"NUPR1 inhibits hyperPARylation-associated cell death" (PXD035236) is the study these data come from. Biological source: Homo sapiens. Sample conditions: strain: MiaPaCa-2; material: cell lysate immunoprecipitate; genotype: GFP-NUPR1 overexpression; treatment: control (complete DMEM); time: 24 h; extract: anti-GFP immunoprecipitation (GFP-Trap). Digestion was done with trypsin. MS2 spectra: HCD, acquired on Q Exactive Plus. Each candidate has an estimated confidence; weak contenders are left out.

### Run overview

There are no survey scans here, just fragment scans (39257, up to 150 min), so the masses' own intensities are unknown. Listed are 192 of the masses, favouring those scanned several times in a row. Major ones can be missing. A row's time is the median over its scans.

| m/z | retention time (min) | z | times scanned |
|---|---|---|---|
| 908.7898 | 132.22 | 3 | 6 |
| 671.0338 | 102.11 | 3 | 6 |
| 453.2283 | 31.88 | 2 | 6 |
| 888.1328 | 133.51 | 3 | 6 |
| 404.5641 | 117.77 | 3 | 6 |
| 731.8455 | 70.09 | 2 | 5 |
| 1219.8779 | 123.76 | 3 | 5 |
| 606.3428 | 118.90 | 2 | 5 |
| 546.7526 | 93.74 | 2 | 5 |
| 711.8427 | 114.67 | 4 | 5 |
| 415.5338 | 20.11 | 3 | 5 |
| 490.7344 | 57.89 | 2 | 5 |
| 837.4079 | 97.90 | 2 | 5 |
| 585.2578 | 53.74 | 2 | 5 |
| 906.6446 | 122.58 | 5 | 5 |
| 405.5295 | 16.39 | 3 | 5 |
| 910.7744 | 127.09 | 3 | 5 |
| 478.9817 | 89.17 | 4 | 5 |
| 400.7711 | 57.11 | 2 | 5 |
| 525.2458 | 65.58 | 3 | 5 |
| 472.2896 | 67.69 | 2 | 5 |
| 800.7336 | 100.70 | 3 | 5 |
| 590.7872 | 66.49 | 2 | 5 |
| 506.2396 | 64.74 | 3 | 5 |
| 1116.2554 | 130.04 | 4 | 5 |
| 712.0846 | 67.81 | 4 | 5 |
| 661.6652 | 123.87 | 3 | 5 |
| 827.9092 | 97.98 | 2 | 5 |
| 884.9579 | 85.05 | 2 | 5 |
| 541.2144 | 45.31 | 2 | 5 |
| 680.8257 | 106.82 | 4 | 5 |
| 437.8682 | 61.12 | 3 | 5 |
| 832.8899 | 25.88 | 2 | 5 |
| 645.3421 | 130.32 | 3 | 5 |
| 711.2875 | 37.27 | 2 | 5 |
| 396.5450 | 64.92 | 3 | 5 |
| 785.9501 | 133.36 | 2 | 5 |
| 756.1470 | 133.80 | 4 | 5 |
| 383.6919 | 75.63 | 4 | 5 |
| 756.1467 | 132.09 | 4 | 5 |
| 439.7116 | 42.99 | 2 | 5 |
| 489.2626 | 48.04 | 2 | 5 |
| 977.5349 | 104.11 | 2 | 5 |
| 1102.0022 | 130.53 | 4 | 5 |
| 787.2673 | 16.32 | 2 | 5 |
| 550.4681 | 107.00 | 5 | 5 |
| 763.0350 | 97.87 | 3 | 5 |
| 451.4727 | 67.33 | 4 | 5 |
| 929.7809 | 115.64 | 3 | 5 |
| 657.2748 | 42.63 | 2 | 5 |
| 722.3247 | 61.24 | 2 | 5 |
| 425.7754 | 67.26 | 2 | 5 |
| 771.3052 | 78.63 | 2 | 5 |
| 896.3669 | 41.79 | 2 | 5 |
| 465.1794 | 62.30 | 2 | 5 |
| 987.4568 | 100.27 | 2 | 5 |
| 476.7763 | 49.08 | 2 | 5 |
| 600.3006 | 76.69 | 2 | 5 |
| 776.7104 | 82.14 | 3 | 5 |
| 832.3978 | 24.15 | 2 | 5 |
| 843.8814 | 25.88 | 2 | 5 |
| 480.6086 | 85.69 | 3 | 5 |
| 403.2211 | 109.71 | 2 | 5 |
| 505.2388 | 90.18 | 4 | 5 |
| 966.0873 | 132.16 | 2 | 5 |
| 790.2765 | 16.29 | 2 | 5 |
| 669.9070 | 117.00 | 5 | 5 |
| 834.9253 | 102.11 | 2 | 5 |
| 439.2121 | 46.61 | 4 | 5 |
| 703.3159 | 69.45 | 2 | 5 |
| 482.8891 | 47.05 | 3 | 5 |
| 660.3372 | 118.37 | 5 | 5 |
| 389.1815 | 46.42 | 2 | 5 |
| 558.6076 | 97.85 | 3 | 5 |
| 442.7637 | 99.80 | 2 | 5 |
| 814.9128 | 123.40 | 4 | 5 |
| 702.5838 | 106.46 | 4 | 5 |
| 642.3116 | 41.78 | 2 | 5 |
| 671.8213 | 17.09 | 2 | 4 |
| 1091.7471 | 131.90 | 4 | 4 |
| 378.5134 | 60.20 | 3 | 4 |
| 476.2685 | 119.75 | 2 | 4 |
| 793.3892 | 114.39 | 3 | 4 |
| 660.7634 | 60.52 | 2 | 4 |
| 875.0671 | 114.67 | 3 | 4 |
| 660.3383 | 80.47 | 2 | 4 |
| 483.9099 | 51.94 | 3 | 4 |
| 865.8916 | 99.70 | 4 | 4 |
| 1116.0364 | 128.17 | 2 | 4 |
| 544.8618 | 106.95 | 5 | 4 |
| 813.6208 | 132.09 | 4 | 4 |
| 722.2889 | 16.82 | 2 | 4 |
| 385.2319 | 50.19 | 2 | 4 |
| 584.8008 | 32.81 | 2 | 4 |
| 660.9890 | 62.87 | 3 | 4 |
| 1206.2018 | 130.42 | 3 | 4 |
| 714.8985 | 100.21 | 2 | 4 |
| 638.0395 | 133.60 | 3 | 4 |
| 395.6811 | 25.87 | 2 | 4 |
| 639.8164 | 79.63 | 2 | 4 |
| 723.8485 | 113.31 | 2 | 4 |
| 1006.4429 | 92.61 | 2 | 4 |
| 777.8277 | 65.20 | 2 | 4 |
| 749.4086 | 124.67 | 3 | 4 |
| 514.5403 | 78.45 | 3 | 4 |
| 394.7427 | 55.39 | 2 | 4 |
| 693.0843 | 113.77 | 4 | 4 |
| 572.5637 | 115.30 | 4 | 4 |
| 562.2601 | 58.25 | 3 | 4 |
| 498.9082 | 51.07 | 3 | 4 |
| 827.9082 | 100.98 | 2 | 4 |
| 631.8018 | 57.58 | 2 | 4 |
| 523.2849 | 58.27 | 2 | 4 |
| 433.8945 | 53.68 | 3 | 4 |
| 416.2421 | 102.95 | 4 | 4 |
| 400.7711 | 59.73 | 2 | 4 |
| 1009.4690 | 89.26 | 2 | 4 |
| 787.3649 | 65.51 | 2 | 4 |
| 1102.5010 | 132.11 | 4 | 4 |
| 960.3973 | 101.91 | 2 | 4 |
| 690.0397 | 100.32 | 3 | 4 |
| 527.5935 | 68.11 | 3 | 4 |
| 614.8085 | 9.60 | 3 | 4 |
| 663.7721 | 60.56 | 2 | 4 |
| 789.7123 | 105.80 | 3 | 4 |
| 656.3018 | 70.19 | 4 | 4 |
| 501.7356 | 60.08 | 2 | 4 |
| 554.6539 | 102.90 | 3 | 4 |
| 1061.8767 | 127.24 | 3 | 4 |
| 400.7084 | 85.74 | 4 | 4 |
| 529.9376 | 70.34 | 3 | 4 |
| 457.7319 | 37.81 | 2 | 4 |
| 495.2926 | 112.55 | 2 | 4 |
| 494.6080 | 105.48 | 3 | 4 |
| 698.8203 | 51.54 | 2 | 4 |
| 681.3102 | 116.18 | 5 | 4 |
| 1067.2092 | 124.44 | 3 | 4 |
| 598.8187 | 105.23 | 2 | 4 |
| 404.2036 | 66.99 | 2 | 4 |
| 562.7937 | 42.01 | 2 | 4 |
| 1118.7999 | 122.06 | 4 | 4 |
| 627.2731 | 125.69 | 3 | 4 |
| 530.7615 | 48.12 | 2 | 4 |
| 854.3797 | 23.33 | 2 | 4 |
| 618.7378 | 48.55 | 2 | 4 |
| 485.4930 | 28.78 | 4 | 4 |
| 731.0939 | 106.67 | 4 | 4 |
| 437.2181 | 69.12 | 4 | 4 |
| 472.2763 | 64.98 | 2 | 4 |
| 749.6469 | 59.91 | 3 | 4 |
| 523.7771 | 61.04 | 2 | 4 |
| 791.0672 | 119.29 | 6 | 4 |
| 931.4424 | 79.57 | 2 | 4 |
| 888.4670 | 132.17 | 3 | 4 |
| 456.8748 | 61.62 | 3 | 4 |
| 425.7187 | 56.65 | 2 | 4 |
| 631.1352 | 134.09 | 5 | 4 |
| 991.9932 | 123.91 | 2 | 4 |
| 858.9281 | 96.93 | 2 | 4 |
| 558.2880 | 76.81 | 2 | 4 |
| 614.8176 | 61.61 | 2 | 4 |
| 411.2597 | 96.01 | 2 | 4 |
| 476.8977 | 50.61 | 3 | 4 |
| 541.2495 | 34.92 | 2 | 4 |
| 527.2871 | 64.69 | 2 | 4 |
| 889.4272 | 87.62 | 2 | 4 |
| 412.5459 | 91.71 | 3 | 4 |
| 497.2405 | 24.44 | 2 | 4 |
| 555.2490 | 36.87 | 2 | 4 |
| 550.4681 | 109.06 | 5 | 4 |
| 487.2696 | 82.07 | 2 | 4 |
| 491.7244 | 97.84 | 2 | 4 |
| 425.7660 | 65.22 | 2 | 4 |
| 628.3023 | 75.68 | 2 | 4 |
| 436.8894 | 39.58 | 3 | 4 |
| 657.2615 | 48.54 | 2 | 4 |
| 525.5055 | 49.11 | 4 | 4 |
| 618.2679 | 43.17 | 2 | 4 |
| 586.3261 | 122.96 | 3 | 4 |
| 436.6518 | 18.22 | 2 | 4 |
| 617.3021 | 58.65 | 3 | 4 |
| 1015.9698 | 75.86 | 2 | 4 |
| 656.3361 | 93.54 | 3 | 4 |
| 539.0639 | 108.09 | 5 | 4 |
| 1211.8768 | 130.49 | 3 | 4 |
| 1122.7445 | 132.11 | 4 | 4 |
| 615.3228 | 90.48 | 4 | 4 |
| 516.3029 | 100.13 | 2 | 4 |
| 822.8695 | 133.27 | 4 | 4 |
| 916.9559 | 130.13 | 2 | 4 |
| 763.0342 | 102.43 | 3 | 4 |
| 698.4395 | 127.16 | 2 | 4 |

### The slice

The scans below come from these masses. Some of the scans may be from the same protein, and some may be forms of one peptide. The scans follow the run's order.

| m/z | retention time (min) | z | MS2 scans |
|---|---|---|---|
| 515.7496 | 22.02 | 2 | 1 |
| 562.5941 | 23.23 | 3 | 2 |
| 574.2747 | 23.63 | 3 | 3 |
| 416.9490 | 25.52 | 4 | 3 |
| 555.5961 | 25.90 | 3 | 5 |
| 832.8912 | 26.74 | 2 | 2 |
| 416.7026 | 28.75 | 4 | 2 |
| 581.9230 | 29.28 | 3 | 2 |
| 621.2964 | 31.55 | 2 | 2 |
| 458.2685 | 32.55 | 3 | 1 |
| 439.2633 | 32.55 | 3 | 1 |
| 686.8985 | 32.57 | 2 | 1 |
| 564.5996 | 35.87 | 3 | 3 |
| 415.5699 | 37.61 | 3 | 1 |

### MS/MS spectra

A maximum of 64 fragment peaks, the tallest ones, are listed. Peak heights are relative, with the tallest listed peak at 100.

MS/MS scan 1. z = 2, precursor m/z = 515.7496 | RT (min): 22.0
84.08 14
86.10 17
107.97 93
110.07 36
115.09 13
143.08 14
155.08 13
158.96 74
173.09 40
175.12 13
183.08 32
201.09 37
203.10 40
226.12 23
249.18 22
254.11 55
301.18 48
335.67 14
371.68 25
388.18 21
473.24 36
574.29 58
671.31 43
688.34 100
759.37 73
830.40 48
Shortlist:
- EAAANTNRPS (99%)
Source protein: Nuclear protein 1 (NUPR1, O60356)
Fragment ions: [(688.34, "y6"), (759.37, "y7"), (574.29, "y5"), (254.11, "b3-H2O"), (830.40, "y8"), (671.31, "y6-NH3"), (203.10, "y2"), (173.09, "a2"), (201.09, "b2"), (473.24, "y4"), (183.08, "b2-H2O"), (371.68, "y7-NH3++"), (143.08, "int. AA"), (335.67, "y6-H2O++"), (115.09, "int. AA-CO")]

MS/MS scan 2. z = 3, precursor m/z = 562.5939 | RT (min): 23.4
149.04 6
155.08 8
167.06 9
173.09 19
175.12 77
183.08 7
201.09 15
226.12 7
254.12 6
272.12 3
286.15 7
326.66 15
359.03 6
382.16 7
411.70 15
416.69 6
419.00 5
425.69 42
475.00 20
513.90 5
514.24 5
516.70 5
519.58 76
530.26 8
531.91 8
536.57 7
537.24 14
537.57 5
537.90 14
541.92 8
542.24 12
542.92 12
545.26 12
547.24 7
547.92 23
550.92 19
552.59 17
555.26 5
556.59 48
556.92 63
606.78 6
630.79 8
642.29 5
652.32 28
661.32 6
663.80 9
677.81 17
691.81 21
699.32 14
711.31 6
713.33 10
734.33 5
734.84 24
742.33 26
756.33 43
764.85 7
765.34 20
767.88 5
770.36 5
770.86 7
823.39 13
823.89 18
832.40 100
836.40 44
Shortlist:
- EAAANTNRPSPGGHER, carrying a sodium ion in place of a proton (+21.982 Da) at an undetermined site (40%)
Source protein: Nuclear protein 1 (NUPR1, O60356), if the peptide is right
Fragment ions: [(175.12, "y1"), (556.92, "precursor-NH3+++"), (556.59, "precursor-H2O+++"), (836.40, "y8"), (756.33, "b15++"), (425.69, "b8++"), (652.32, "y6"), (691.81, "b14++"), (326.66, "y6++"), (545.26, "y10-NH3++"), (286.15, "y2-H2O"), (661.32, "y12++"), (416.69, "b8-H2O++"), (555.26, "y5"), (767.88, "y15++")]

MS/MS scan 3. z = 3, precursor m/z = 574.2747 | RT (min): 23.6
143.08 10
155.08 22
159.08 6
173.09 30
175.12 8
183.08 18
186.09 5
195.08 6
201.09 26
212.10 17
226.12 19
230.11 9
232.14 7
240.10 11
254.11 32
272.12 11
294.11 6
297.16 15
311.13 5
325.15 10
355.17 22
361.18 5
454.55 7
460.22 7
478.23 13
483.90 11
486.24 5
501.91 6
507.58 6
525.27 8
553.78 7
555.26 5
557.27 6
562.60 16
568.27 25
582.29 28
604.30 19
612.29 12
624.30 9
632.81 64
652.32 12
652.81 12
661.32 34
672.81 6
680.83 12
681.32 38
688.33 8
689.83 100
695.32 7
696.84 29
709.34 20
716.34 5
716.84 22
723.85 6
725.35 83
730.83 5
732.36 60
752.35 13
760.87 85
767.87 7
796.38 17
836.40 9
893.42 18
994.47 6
Shortlist:
- EAAANTNRPSPGGHE(cam)R (70%)
Source protein: Nuclear protein 1 (NUPR1, O60356), if the peptide is right
Fragment ions: [(689.83, "y12++"), (760.87, "y14++"), (725.35, "y13++"), (632.81, "y11++"), (681.32, "y12-NH3++"), (254.11, "b3-H2O"), (173.09, "a2"), (582.29, "y10++"), (201.09, "b2"), (568.27, "precursor-H2O+++"), (355.17, "y6++"), (155.08, "int. PG"), (716.84, "y13-NH3++"), (709.34, "y6"), (893.42, "y8"), (183.08, "b2-H2O"), (212.10, "int. PGG"), (752.35, "y14-NH3++"), (612.29, "y5"), (680.83, "b14++"), (483.90, "y13+++"), (272.12, "b3"), (325.15, "b4-H2O"), (143.08, "int. AA"), (624.30, "y11-NH3++"), (525.27, "y9++"), (175.12, "y1"), (994.47, "b10-H2O"), (507.58, "y14+++"), (716.34, "y13-H2O++"), (486.24, "int. NTNR"), (186.09, "int. AN"), (361.18, "y2")]

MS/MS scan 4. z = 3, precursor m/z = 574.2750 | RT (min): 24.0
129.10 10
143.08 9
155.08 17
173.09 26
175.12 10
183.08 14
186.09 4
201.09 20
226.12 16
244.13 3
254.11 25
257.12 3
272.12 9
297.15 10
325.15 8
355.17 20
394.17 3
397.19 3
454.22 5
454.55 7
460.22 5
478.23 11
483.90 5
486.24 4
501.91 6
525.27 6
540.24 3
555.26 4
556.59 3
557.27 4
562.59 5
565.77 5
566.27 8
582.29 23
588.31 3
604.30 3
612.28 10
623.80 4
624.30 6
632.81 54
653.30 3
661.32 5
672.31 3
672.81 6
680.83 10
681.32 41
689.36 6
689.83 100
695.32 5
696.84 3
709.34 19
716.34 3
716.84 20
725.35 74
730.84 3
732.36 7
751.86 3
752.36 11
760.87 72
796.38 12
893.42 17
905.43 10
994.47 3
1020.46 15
Shortlist:
- EAAANTNRPSPGGHE(cam)R (50%)
- EAAANTNRPSPGGH(cam)ER (25%)
Source protein: Nuclear protein 1 (NUPR1, O60356), if the peptide is right
Fragment ions (best match): [(689.83, "y12++"), (725.35, "y13++"), (760.87, "y14++"), (632.81, "y11++"), (681.32, "y12-NH3++"), (173.09, "a2"), (254.11, "b3-H2O"), (582.29, "y10++"), (355.17, "y6++"), (201.09, "b2"), (716.84, "y13-NH3++"), (709.34, "y6"), (155.08, "int. PG"), (893.42, "y8"), (183.08, "b2-H2O"), (752.36, "y14-NH3++"), (175.12, "y1"), (612.28, "y5"), (680.83, "b14++"), (272.12, "b3"), (143.08, "int. AA"), (325.15, "b4-H2O"), (525.27, "y9++"), (624.30, "y11-NH3++"), (483.90, "y13+++"), (454.22, "b9-H2O++"), (623.80, "y11-H2O++"), (486.24, "int. NTNR"), (555.26, "y4"), (186.09, "int. AN"), (672.31, "b14-NH3++"), (994.47, "b10-H2O"), (751.86, "y14-H2O++"), (540.24, "b6-H2O"), (716.34, "y13-H2O++"), (257.12, "int. AAN"), (244.13, "a3")]

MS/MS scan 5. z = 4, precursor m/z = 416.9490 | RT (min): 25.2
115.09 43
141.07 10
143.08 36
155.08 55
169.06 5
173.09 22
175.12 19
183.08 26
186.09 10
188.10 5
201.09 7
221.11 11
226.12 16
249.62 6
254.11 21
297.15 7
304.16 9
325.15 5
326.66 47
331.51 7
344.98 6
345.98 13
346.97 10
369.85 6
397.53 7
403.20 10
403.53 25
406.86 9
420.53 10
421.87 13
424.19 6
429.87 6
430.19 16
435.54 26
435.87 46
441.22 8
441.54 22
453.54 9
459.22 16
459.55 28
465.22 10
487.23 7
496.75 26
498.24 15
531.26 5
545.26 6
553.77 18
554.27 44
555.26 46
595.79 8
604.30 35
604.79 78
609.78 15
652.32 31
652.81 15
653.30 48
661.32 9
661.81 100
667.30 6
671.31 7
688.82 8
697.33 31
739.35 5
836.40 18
Shortlist:
- EAAAN(deam)TNRPSPGGHER (55%)
- EAAANTN(deam)RPSPGGHER (40%)
Source protein: Nuclear protein 1 (NUPR1, O60356)
Fragment ions (best match): [(661.81, "y12++"), (155.08, "int. PG"), (653.30, "y12-NH3++"), (326.66, "y6++"), (555.26, "y5"), (115.09, "int. AA-CO"), (143.08, "int. AA"), (604.30, "y11++"), (652.32, "y6"), (697.33, "y13++"), (183.08, "b2-H2O"), (496.75, "y9++"), (173.09, "a2"), (441.54, "y12+++"), (254.11, "b3-H2O"), (175.12, "y1"), (553.77, "y10++"), (836.40, "y8"), (652.81, "y12-H2O++"), (498.24, "y4"), (221.11, "y3++"), (403.20, "y11+++"), (465.22, "y13+++"), (304.16, "y2"), (688.82, "y13-NH3++"), (595.79, "y11-NH3++"), (441.22, "y3"), (331.51, "y9+++"), (487.23, "int. N(deam)TNR"), (201.09, "b2"), (424.19, "y3-NH3"), (249.62, "y4++"), (545.26, "y10-NH3++"), (739.35, "y7"), (325.15, "b4-H2O")]

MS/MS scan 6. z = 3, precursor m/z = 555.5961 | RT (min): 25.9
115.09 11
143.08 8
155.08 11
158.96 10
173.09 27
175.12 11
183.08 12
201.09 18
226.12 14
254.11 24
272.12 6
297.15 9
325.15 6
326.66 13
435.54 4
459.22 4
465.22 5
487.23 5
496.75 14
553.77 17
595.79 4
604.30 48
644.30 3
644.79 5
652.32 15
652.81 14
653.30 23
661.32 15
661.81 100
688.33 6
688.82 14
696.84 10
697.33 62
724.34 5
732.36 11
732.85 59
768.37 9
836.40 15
Shortlist:
- EAAAN(deam)TNRPSPGGHER (98%)
Source protein: Nuclear protein 1 (NUPR1, O60356)
Fragment ions: [(661.81, "y12++"), (697.33, "y13++"), (732.85, "y14++"), (604.30, "y11++"), (173.09, "a2"), (254.11, "b3-H2O"), (653.30, "y12-NH3++"), (201.09, "b2"), (553.77, "y10++"), (652.32, "y6"), (836.40, "y8"), (652.81, "y12-H2O++"), (496.75, "y9++"), (688.82, "y13-NH3++"), (326.66, "y6++"), (183.08, "b2-H2O"), (155.08, "int. PG"), (175.12, "y1"), (115.09, "int. AA-CO"), (768.37, "y15++"), (143.08, "int. AA"), (272.12, "b3"), (325.15, "b4-H2O"), (688.33, "y13-H2O++"), (724.34, "y14-NH3++"), (487.23, "int. N(deam)TNR"), (465.22, "y13+++"), (595.79, "y11-NH3++")]

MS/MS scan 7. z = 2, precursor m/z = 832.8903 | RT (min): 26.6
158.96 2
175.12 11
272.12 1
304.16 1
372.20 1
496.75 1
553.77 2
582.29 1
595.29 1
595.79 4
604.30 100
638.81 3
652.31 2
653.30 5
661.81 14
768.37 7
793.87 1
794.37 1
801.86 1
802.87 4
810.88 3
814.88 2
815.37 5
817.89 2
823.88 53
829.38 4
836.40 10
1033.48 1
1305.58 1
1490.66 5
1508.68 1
Same neutral mass as scan 6, in a different charge state. Recurring here: scan 6's y1, y6, y8, y9++, y10++, y11++, y12++ and y15++.
Shortlist:
- EAAAN(deam)TNRPSPGGHER (98%)
Source protein: Nuclear protein 1 (NUPR1, O60356)
Fragment ions: [(604.30, "y11++"), (823.88, "precursor-H2O++"), (661.81, "y12++"), (175.12, "y1"), (836.40, "y8"), (768.37, "y15++"), (1490.66, "b15"), (653.30, "y12-NH3++"), (595.79, "y11-NH3++"), (829.38, "b8"), (652.31, "y6"), (553.77, "y10++"), (272.12, "b3"), (496.75, "y9++"), (595.29, "y11-H2O++"), (304.16, "y2"), (1305.58, "y12-NH3"), (372.20, "int. TNR")]

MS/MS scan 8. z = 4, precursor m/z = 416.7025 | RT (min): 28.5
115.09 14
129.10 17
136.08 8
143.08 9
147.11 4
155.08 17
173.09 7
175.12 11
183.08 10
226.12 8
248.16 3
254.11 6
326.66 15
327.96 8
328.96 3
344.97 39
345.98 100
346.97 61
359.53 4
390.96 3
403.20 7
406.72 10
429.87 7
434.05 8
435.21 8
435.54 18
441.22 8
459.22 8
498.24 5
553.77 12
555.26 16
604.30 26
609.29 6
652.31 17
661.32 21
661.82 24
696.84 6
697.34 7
Against scan 7, the neutral mass is about 0.99 Da lighter. Recurring here: scan 7's y1, y6, y10++ and y11++. Shifted by that mass, divided by the ion's charge: that scan's y12++ to 661.32.
Shortlist:
- EAAANTNRPSPGGHER (99%)
Source protein: Nuclear protein 1 (NUPR1, O60356)
Fragment ions: [(604.30, "y11++"), (661.82, "y12++ iso1"), (661.32, "y12++"), (652.31, "y6"), (555.26, "y5"), (326.66, "y6++"), (553.77, "y10++"), (175.12, "y1"), (183.08, "b2-H2O"), (441.22, "y3"), (403.20, "y11+++"), (697.34, "y13++ iso1"), (173.09, "a2"), (254.11, "b3-H2O"), (696.84, "y13++"), (498.24, "y4")]

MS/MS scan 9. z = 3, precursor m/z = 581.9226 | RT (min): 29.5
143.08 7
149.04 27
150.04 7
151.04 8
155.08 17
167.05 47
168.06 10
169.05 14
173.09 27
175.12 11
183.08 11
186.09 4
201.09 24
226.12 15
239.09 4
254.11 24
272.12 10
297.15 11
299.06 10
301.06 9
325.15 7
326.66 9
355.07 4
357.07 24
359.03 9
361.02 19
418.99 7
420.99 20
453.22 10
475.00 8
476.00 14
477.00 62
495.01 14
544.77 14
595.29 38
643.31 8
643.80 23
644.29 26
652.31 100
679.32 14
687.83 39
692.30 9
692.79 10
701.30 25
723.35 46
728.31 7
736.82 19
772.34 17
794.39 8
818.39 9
Relative to scan 8, this peptide measures about 79.97 Da heavier. Recurring here: that scan's y1, y6 and y6++. Shifted by that mass, divided by the ion's charge: scan 8's y12++ to 701.30, y13++ to 736.82.
Shortlist:
- EAAANTNRPS(ph)PGGHER (95%)
Source protein: Nuclear protein 1 (NUPR1, O60356)
Fragment ions: [(652.31, "y6"), (723.35, "y14-H3PO4++"), (687.83, "y13-H3PO4++"), (595.29, "y11-H3PO4++"), (173.09, "a2"), (701.30, "y12++"), (254.11, "b3-H2O"), (201.09, "b2"), (736.82, "y13++"), (155.08, "int. PG"), (772.34, "y14++"), (544.77, "y10-H3PO4++"), (183.08, "b2-H2O"), (175.12, "y1"), (692.79, "y12-NH3++"), (272.12, "b3"), (818.39, "y8-H3PO4"), (692.30, "y12-H2O++"), (326.66, "y6++"), (143.08, "int. AA"), (325.15, "b4-H2O"), (728.31, "y13-NH3++"), (186.09, "int. AN")]

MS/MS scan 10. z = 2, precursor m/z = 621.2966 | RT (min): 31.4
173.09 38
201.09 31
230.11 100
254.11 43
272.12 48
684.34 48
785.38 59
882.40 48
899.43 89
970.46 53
Relative to scan 1, this peptide measures about 211.09 Da heavier. Recurring here: that scan's b2. Moved by the same mass: scan 1's y4 to 684.34 (y7 here), y5 to 785.38 (y8 here), y6 to 899.43 (y9 here), y7 to 970.46 (y10 here).
Shortlist:
- EAAANTNRPSPGG (99%)
Source protein: Nuclear protein 1 (NUPR1, O60356)
Fragment ions: [(230.11, "y3"), (899.43, "y9"), (785.38, "y8"), (970.46, "y10"), (882.40, "y9-NH3"), (272.12, "b3"), (684.34, "y7"), (254.11, "b3-H2O"), (173.09, "a2"), (201.09, "b2")]

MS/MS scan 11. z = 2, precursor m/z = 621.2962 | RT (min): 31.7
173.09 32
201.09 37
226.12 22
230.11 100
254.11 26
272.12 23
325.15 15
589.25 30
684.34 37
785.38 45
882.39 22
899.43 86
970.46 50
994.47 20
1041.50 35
The same precursor as scan 10 and at about the same time. The peaks in common include that scan's b2, b3, y3, y7, y8, y9 and y10.
Shortlist:
- EAAANTNRPSPGG (99%)
Source protein: Nuclear protein 1 (NUPR1, O60356)
Fragment ions: [(230.11, "y3"), (899.43, "y9"), (970.46, "y10"), (785.38, "y8"), (684.34, "y7"), (201.09, "b2"), (1041.50, "y11"), (173.09, "a2"), (254.11, "b3-H2O"), (272.12, "b3"), (882.39, "y9-NH3"), (994.47, "b10-H2O"), (325.15, "b4-H2O")]

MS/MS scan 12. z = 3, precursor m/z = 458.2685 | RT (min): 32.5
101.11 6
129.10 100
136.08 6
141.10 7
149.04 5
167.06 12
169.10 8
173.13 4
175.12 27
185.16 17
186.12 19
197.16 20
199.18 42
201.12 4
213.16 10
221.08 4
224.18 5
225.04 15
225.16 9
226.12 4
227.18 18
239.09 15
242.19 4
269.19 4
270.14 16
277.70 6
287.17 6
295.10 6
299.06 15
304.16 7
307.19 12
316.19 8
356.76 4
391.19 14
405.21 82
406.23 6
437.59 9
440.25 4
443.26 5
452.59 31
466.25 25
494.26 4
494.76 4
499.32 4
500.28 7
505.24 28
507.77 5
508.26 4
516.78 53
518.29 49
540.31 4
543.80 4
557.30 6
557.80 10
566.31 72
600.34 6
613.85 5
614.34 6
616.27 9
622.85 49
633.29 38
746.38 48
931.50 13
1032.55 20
Shortlist:
- KLVTK(cam)LQNSER (90%)
Source protein: Nuclear protein 1 (NUPR1, O60356)
Fragment ions: [(566.31, "y9++"), (516.78, "y8++"), (622.85, "y10++"), (746.38, "y6"), (633.29, "y5"), (452.59, "precursor-NH3+++"), (505.24, "y4"), (175.12, "y1"), (466.25, "y7++"), (1032.55, "y8"), (185.16, "int. LV-CO"), (391.19, "y3"), (931.50, "y7"), (557.80, "y9-NH3++"), (213.16, "int. LV"), (225.16, "b2-NH3"), (616.27, "y5-NH3"), (304.16, "y2"), (614.34, "y10-NH3++"), (287.17, "int. TK(cam)"), (557.30, "y9-H2O++"), (101.11, "a1"), (224.18, "b2-H2O"), (507.77, "y8-H2O++"), (613.85, "y10-H2O++"), (173.13, "int. VT-CO"), (508.26, "y8-NH3++"), (201.12, "int. VT"), (242.19, "b2"), (499.32, "int. LVTK(cam)")]

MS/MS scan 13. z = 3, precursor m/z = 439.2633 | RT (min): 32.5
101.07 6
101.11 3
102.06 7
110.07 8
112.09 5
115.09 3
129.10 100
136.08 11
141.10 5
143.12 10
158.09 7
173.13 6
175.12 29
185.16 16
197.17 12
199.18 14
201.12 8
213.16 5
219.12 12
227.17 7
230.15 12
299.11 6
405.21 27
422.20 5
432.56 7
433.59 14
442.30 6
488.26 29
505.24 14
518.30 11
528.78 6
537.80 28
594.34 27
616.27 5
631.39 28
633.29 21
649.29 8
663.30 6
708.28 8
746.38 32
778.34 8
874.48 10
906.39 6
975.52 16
Compared with scan 12, this peptide measures about 57.02 Da lighter. The peaks in common include scan 12's y1, y4, y5 and y6. Shifted by that mass, divided by the ion's charge: scan 12's y7 to 874.48, y8 to 975.52, y8++ to 488.26, y9++ to 537.80, y10++ to 594.34.
Shortlist:
- KLVTKLQNSER (90%)
Source protein: Nuclear protein 1 (NUPR1, O60356)
Fragment ions: [(746.38, "y6"), (488.26, "y8++"), (175.12, "y1"), (537.80, "y9++"), (594.34, "y10++"), (633.29, "y5"), (975.52, "y8"), (505.24, "y4"), (433.59, "precursor-NH3+++"), (874.48, "y7"), (158.09, "y1-NH3"), (102.06, "imm. E"), (101.07, "imm. Q"), (442.30, "b4"), (112.09, "imm. R-NH3"), (616.27, "y5-NH3"), (101.11, "a1")]

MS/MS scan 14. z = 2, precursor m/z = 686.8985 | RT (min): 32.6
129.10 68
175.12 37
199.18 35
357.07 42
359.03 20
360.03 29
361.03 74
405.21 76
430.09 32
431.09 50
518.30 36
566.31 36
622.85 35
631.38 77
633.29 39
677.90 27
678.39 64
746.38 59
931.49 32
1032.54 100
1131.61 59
Same neutral mass as scan 12, at another charge and at about the same time. Recurring here: that scan's y1, y5, y6, y7, y8, y9++ and y10++.
Shortlist:
- KLVTK(cam)LQNSER (90%)
Source protein: Nuclear protein 1 (NUPR1, O60356)
Fragment ions: [(1032.54, "y8"), (678.39, "precursor-NH3++"), (746.38, "y6"), (1131.61, "y9"), (633.29, "y5"), (175.12, "y1"), (566.31, "y9++"), (622.85, "y10++"), (931.49, "y7"), (677.90, "precursor-H2O++")]

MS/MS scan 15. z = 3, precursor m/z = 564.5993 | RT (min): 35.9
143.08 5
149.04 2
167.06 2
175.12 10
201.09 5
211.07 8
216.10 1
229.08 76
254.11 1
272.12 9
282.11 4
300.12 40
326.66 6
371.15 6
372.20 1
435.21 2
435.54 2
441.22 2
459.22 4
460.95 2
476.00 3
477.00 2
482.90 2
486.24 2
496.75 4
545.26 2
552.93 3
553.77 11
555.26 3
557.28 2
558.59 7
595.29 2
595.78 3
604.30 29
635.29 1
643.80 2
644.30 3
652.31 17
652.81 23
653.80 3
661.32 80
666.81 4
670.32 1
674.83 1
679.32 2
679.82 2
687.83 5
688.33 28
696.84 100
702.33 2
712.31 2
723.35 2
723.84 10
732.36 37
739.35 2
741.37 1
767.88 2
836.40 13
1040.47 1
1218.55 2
Relative to scan 8, the neutral mass is about 28.00 Da heavier. The peaks in common include that scan's y3, y5, y6, y6++, y10++, y11++, y12++ and y13++.
Shortlist:
- (fo)-EAAANTNRPSPGGHER (90%)
Source protein: Nuclear protein 1 (NUPR1, O60356)
Fragment ions: [(696.84, "y13++"), (661.32, "y12++"), (229.08, "b2"), (300.12, "b3"), (732.36, "y14++"), (604.30, "y11++"), (688.33, "y13-NH3++"), (652.81, "y12-NH3++"), (652.31, "y6"), (836.40, "y8"), (553.77, "y10++"), (723.84, "y14-NH3++"), (175.12, "y1"), (272.12, "a3"), (211.07, "b2-H2O"), (558.59, "precursor-H2O+++"), (371.15, "b4"), (326.66, "y6++"), (687.83, "y13-H2O++"), (143.08, "int. AA"), (201.09, "a2"), (282.11, "b3-H2O"), (496.75, "y9++"), (555.26, "y5"), (595.78, "y11-NH3++"), (441.22, "y3"), (595.29, "y11-H2O++"), (767.88, "y15++"), (739.35, "y7"), (545.26, "y10-NH3++"), (486.24, "int. NTNR"), (723.35, "y14-H2O++"), (1040.47, "b10"), (216.10, "int. NT"), (635.29, "y6-NH3"), (372.20, "int. TNR")]

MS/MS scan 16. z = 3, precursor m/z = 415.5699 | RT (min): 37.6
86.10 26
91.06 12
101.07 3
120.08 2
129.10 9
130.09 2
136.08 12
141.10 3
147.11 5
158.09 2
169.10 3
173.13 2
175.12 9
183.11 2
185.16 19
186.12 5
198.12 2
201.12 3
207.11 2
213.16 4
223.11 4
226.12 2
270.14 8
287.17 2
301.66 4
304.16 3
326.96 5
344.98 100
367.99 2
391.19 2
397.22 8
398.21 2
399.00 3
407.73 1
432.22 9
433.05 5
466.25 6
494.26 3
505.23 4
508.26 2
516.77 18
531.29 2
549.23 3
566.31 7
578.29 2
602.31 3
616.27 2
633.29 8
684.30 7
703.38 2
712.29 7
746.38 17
Relative to scan 13, the neutral mass is about 71.08 Da lighter. Shared peaks include scan 13's y1, y4, y5 and y6.
Shortlist:
- LVTK(cam)LQNSER (90%)
Source protein: Nuclear protein 1 (NUPR1, O60356)
Fragment ions: [(86.10, "imm. L/I"), (185.16, "a2"), (516.77, "y8++"), (746.38, "y6"), (175.12, "y1"), (633.29, "y5"), (566.31, "y9++"), (466.25, "y7++"), (505.23, "y4"), (213.16, "b2"), (101.07, "imm. Q"), (304.16, "y2"), (158.09, "y1-NH3"), (508.26, "y8-NH3++"), (616.27, "y5-NH3"), (391.19, "y3")]

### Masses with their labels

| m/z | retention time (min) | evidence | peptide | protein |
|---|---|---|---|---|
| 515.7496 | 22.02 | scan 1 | EAAANTNRPS | NUPR1 |
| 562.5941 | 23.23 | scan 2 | EAAANTNRPSPGGHER with a sodium ion in place of a proton (+21.982 Da); the site is not settled (only a guess) | NUPR1, if the peptide is right |
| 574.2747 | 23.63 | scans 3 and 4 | EAAANTNRPSPGGHE(cam)R (uncertain) | NUPR1, if the peptide is right |
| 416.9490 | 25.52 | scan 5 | EAAAN(deam)TNRPSPGGHER (site uncertain) | NUPR1 |
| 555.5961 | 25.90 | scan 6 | EAAAN(deam)TNRPSPGGHER | NUPR1 |
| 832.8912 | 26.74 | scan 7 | EAAAN(deam)TNRPSPGGHER | NUPR1 |
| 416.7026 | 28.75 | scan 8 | EAAANTNRPSPGGHER | NUPR1 |
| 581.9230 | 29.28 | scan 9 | EAAANTNRPS(ph)PGGHER | NUPR1 |
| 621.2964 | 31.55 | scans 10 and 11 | EAAANTNRPSPGG | NUPR1 |
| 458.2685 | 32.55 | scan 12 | KLVTK(cam)LQNSER | NUPR1 |
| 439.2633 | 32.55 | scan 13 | KLVTKLQNSER | NUPR1 |
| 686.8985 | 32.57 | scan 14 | KLVTK(cam)LQNSER | NUPR1 |
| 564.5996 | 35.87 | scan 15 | (fo)-EAAANTNRPSPGGHER | NUPR1 |
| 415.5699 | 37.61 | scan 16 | LVTK(cam)LQNSER | NUPR1 |

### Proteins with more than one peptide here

- Scans 1, 5, 6, 7, 8, 9, 10, 11, 12, 13, 14, 15 and 16: 5 peptides of Nuclear protein 1 (NUPR1, O60356). These scans cover residues 49-75 of its 82 residues. Scans 2, 3 and 4 may belong here too.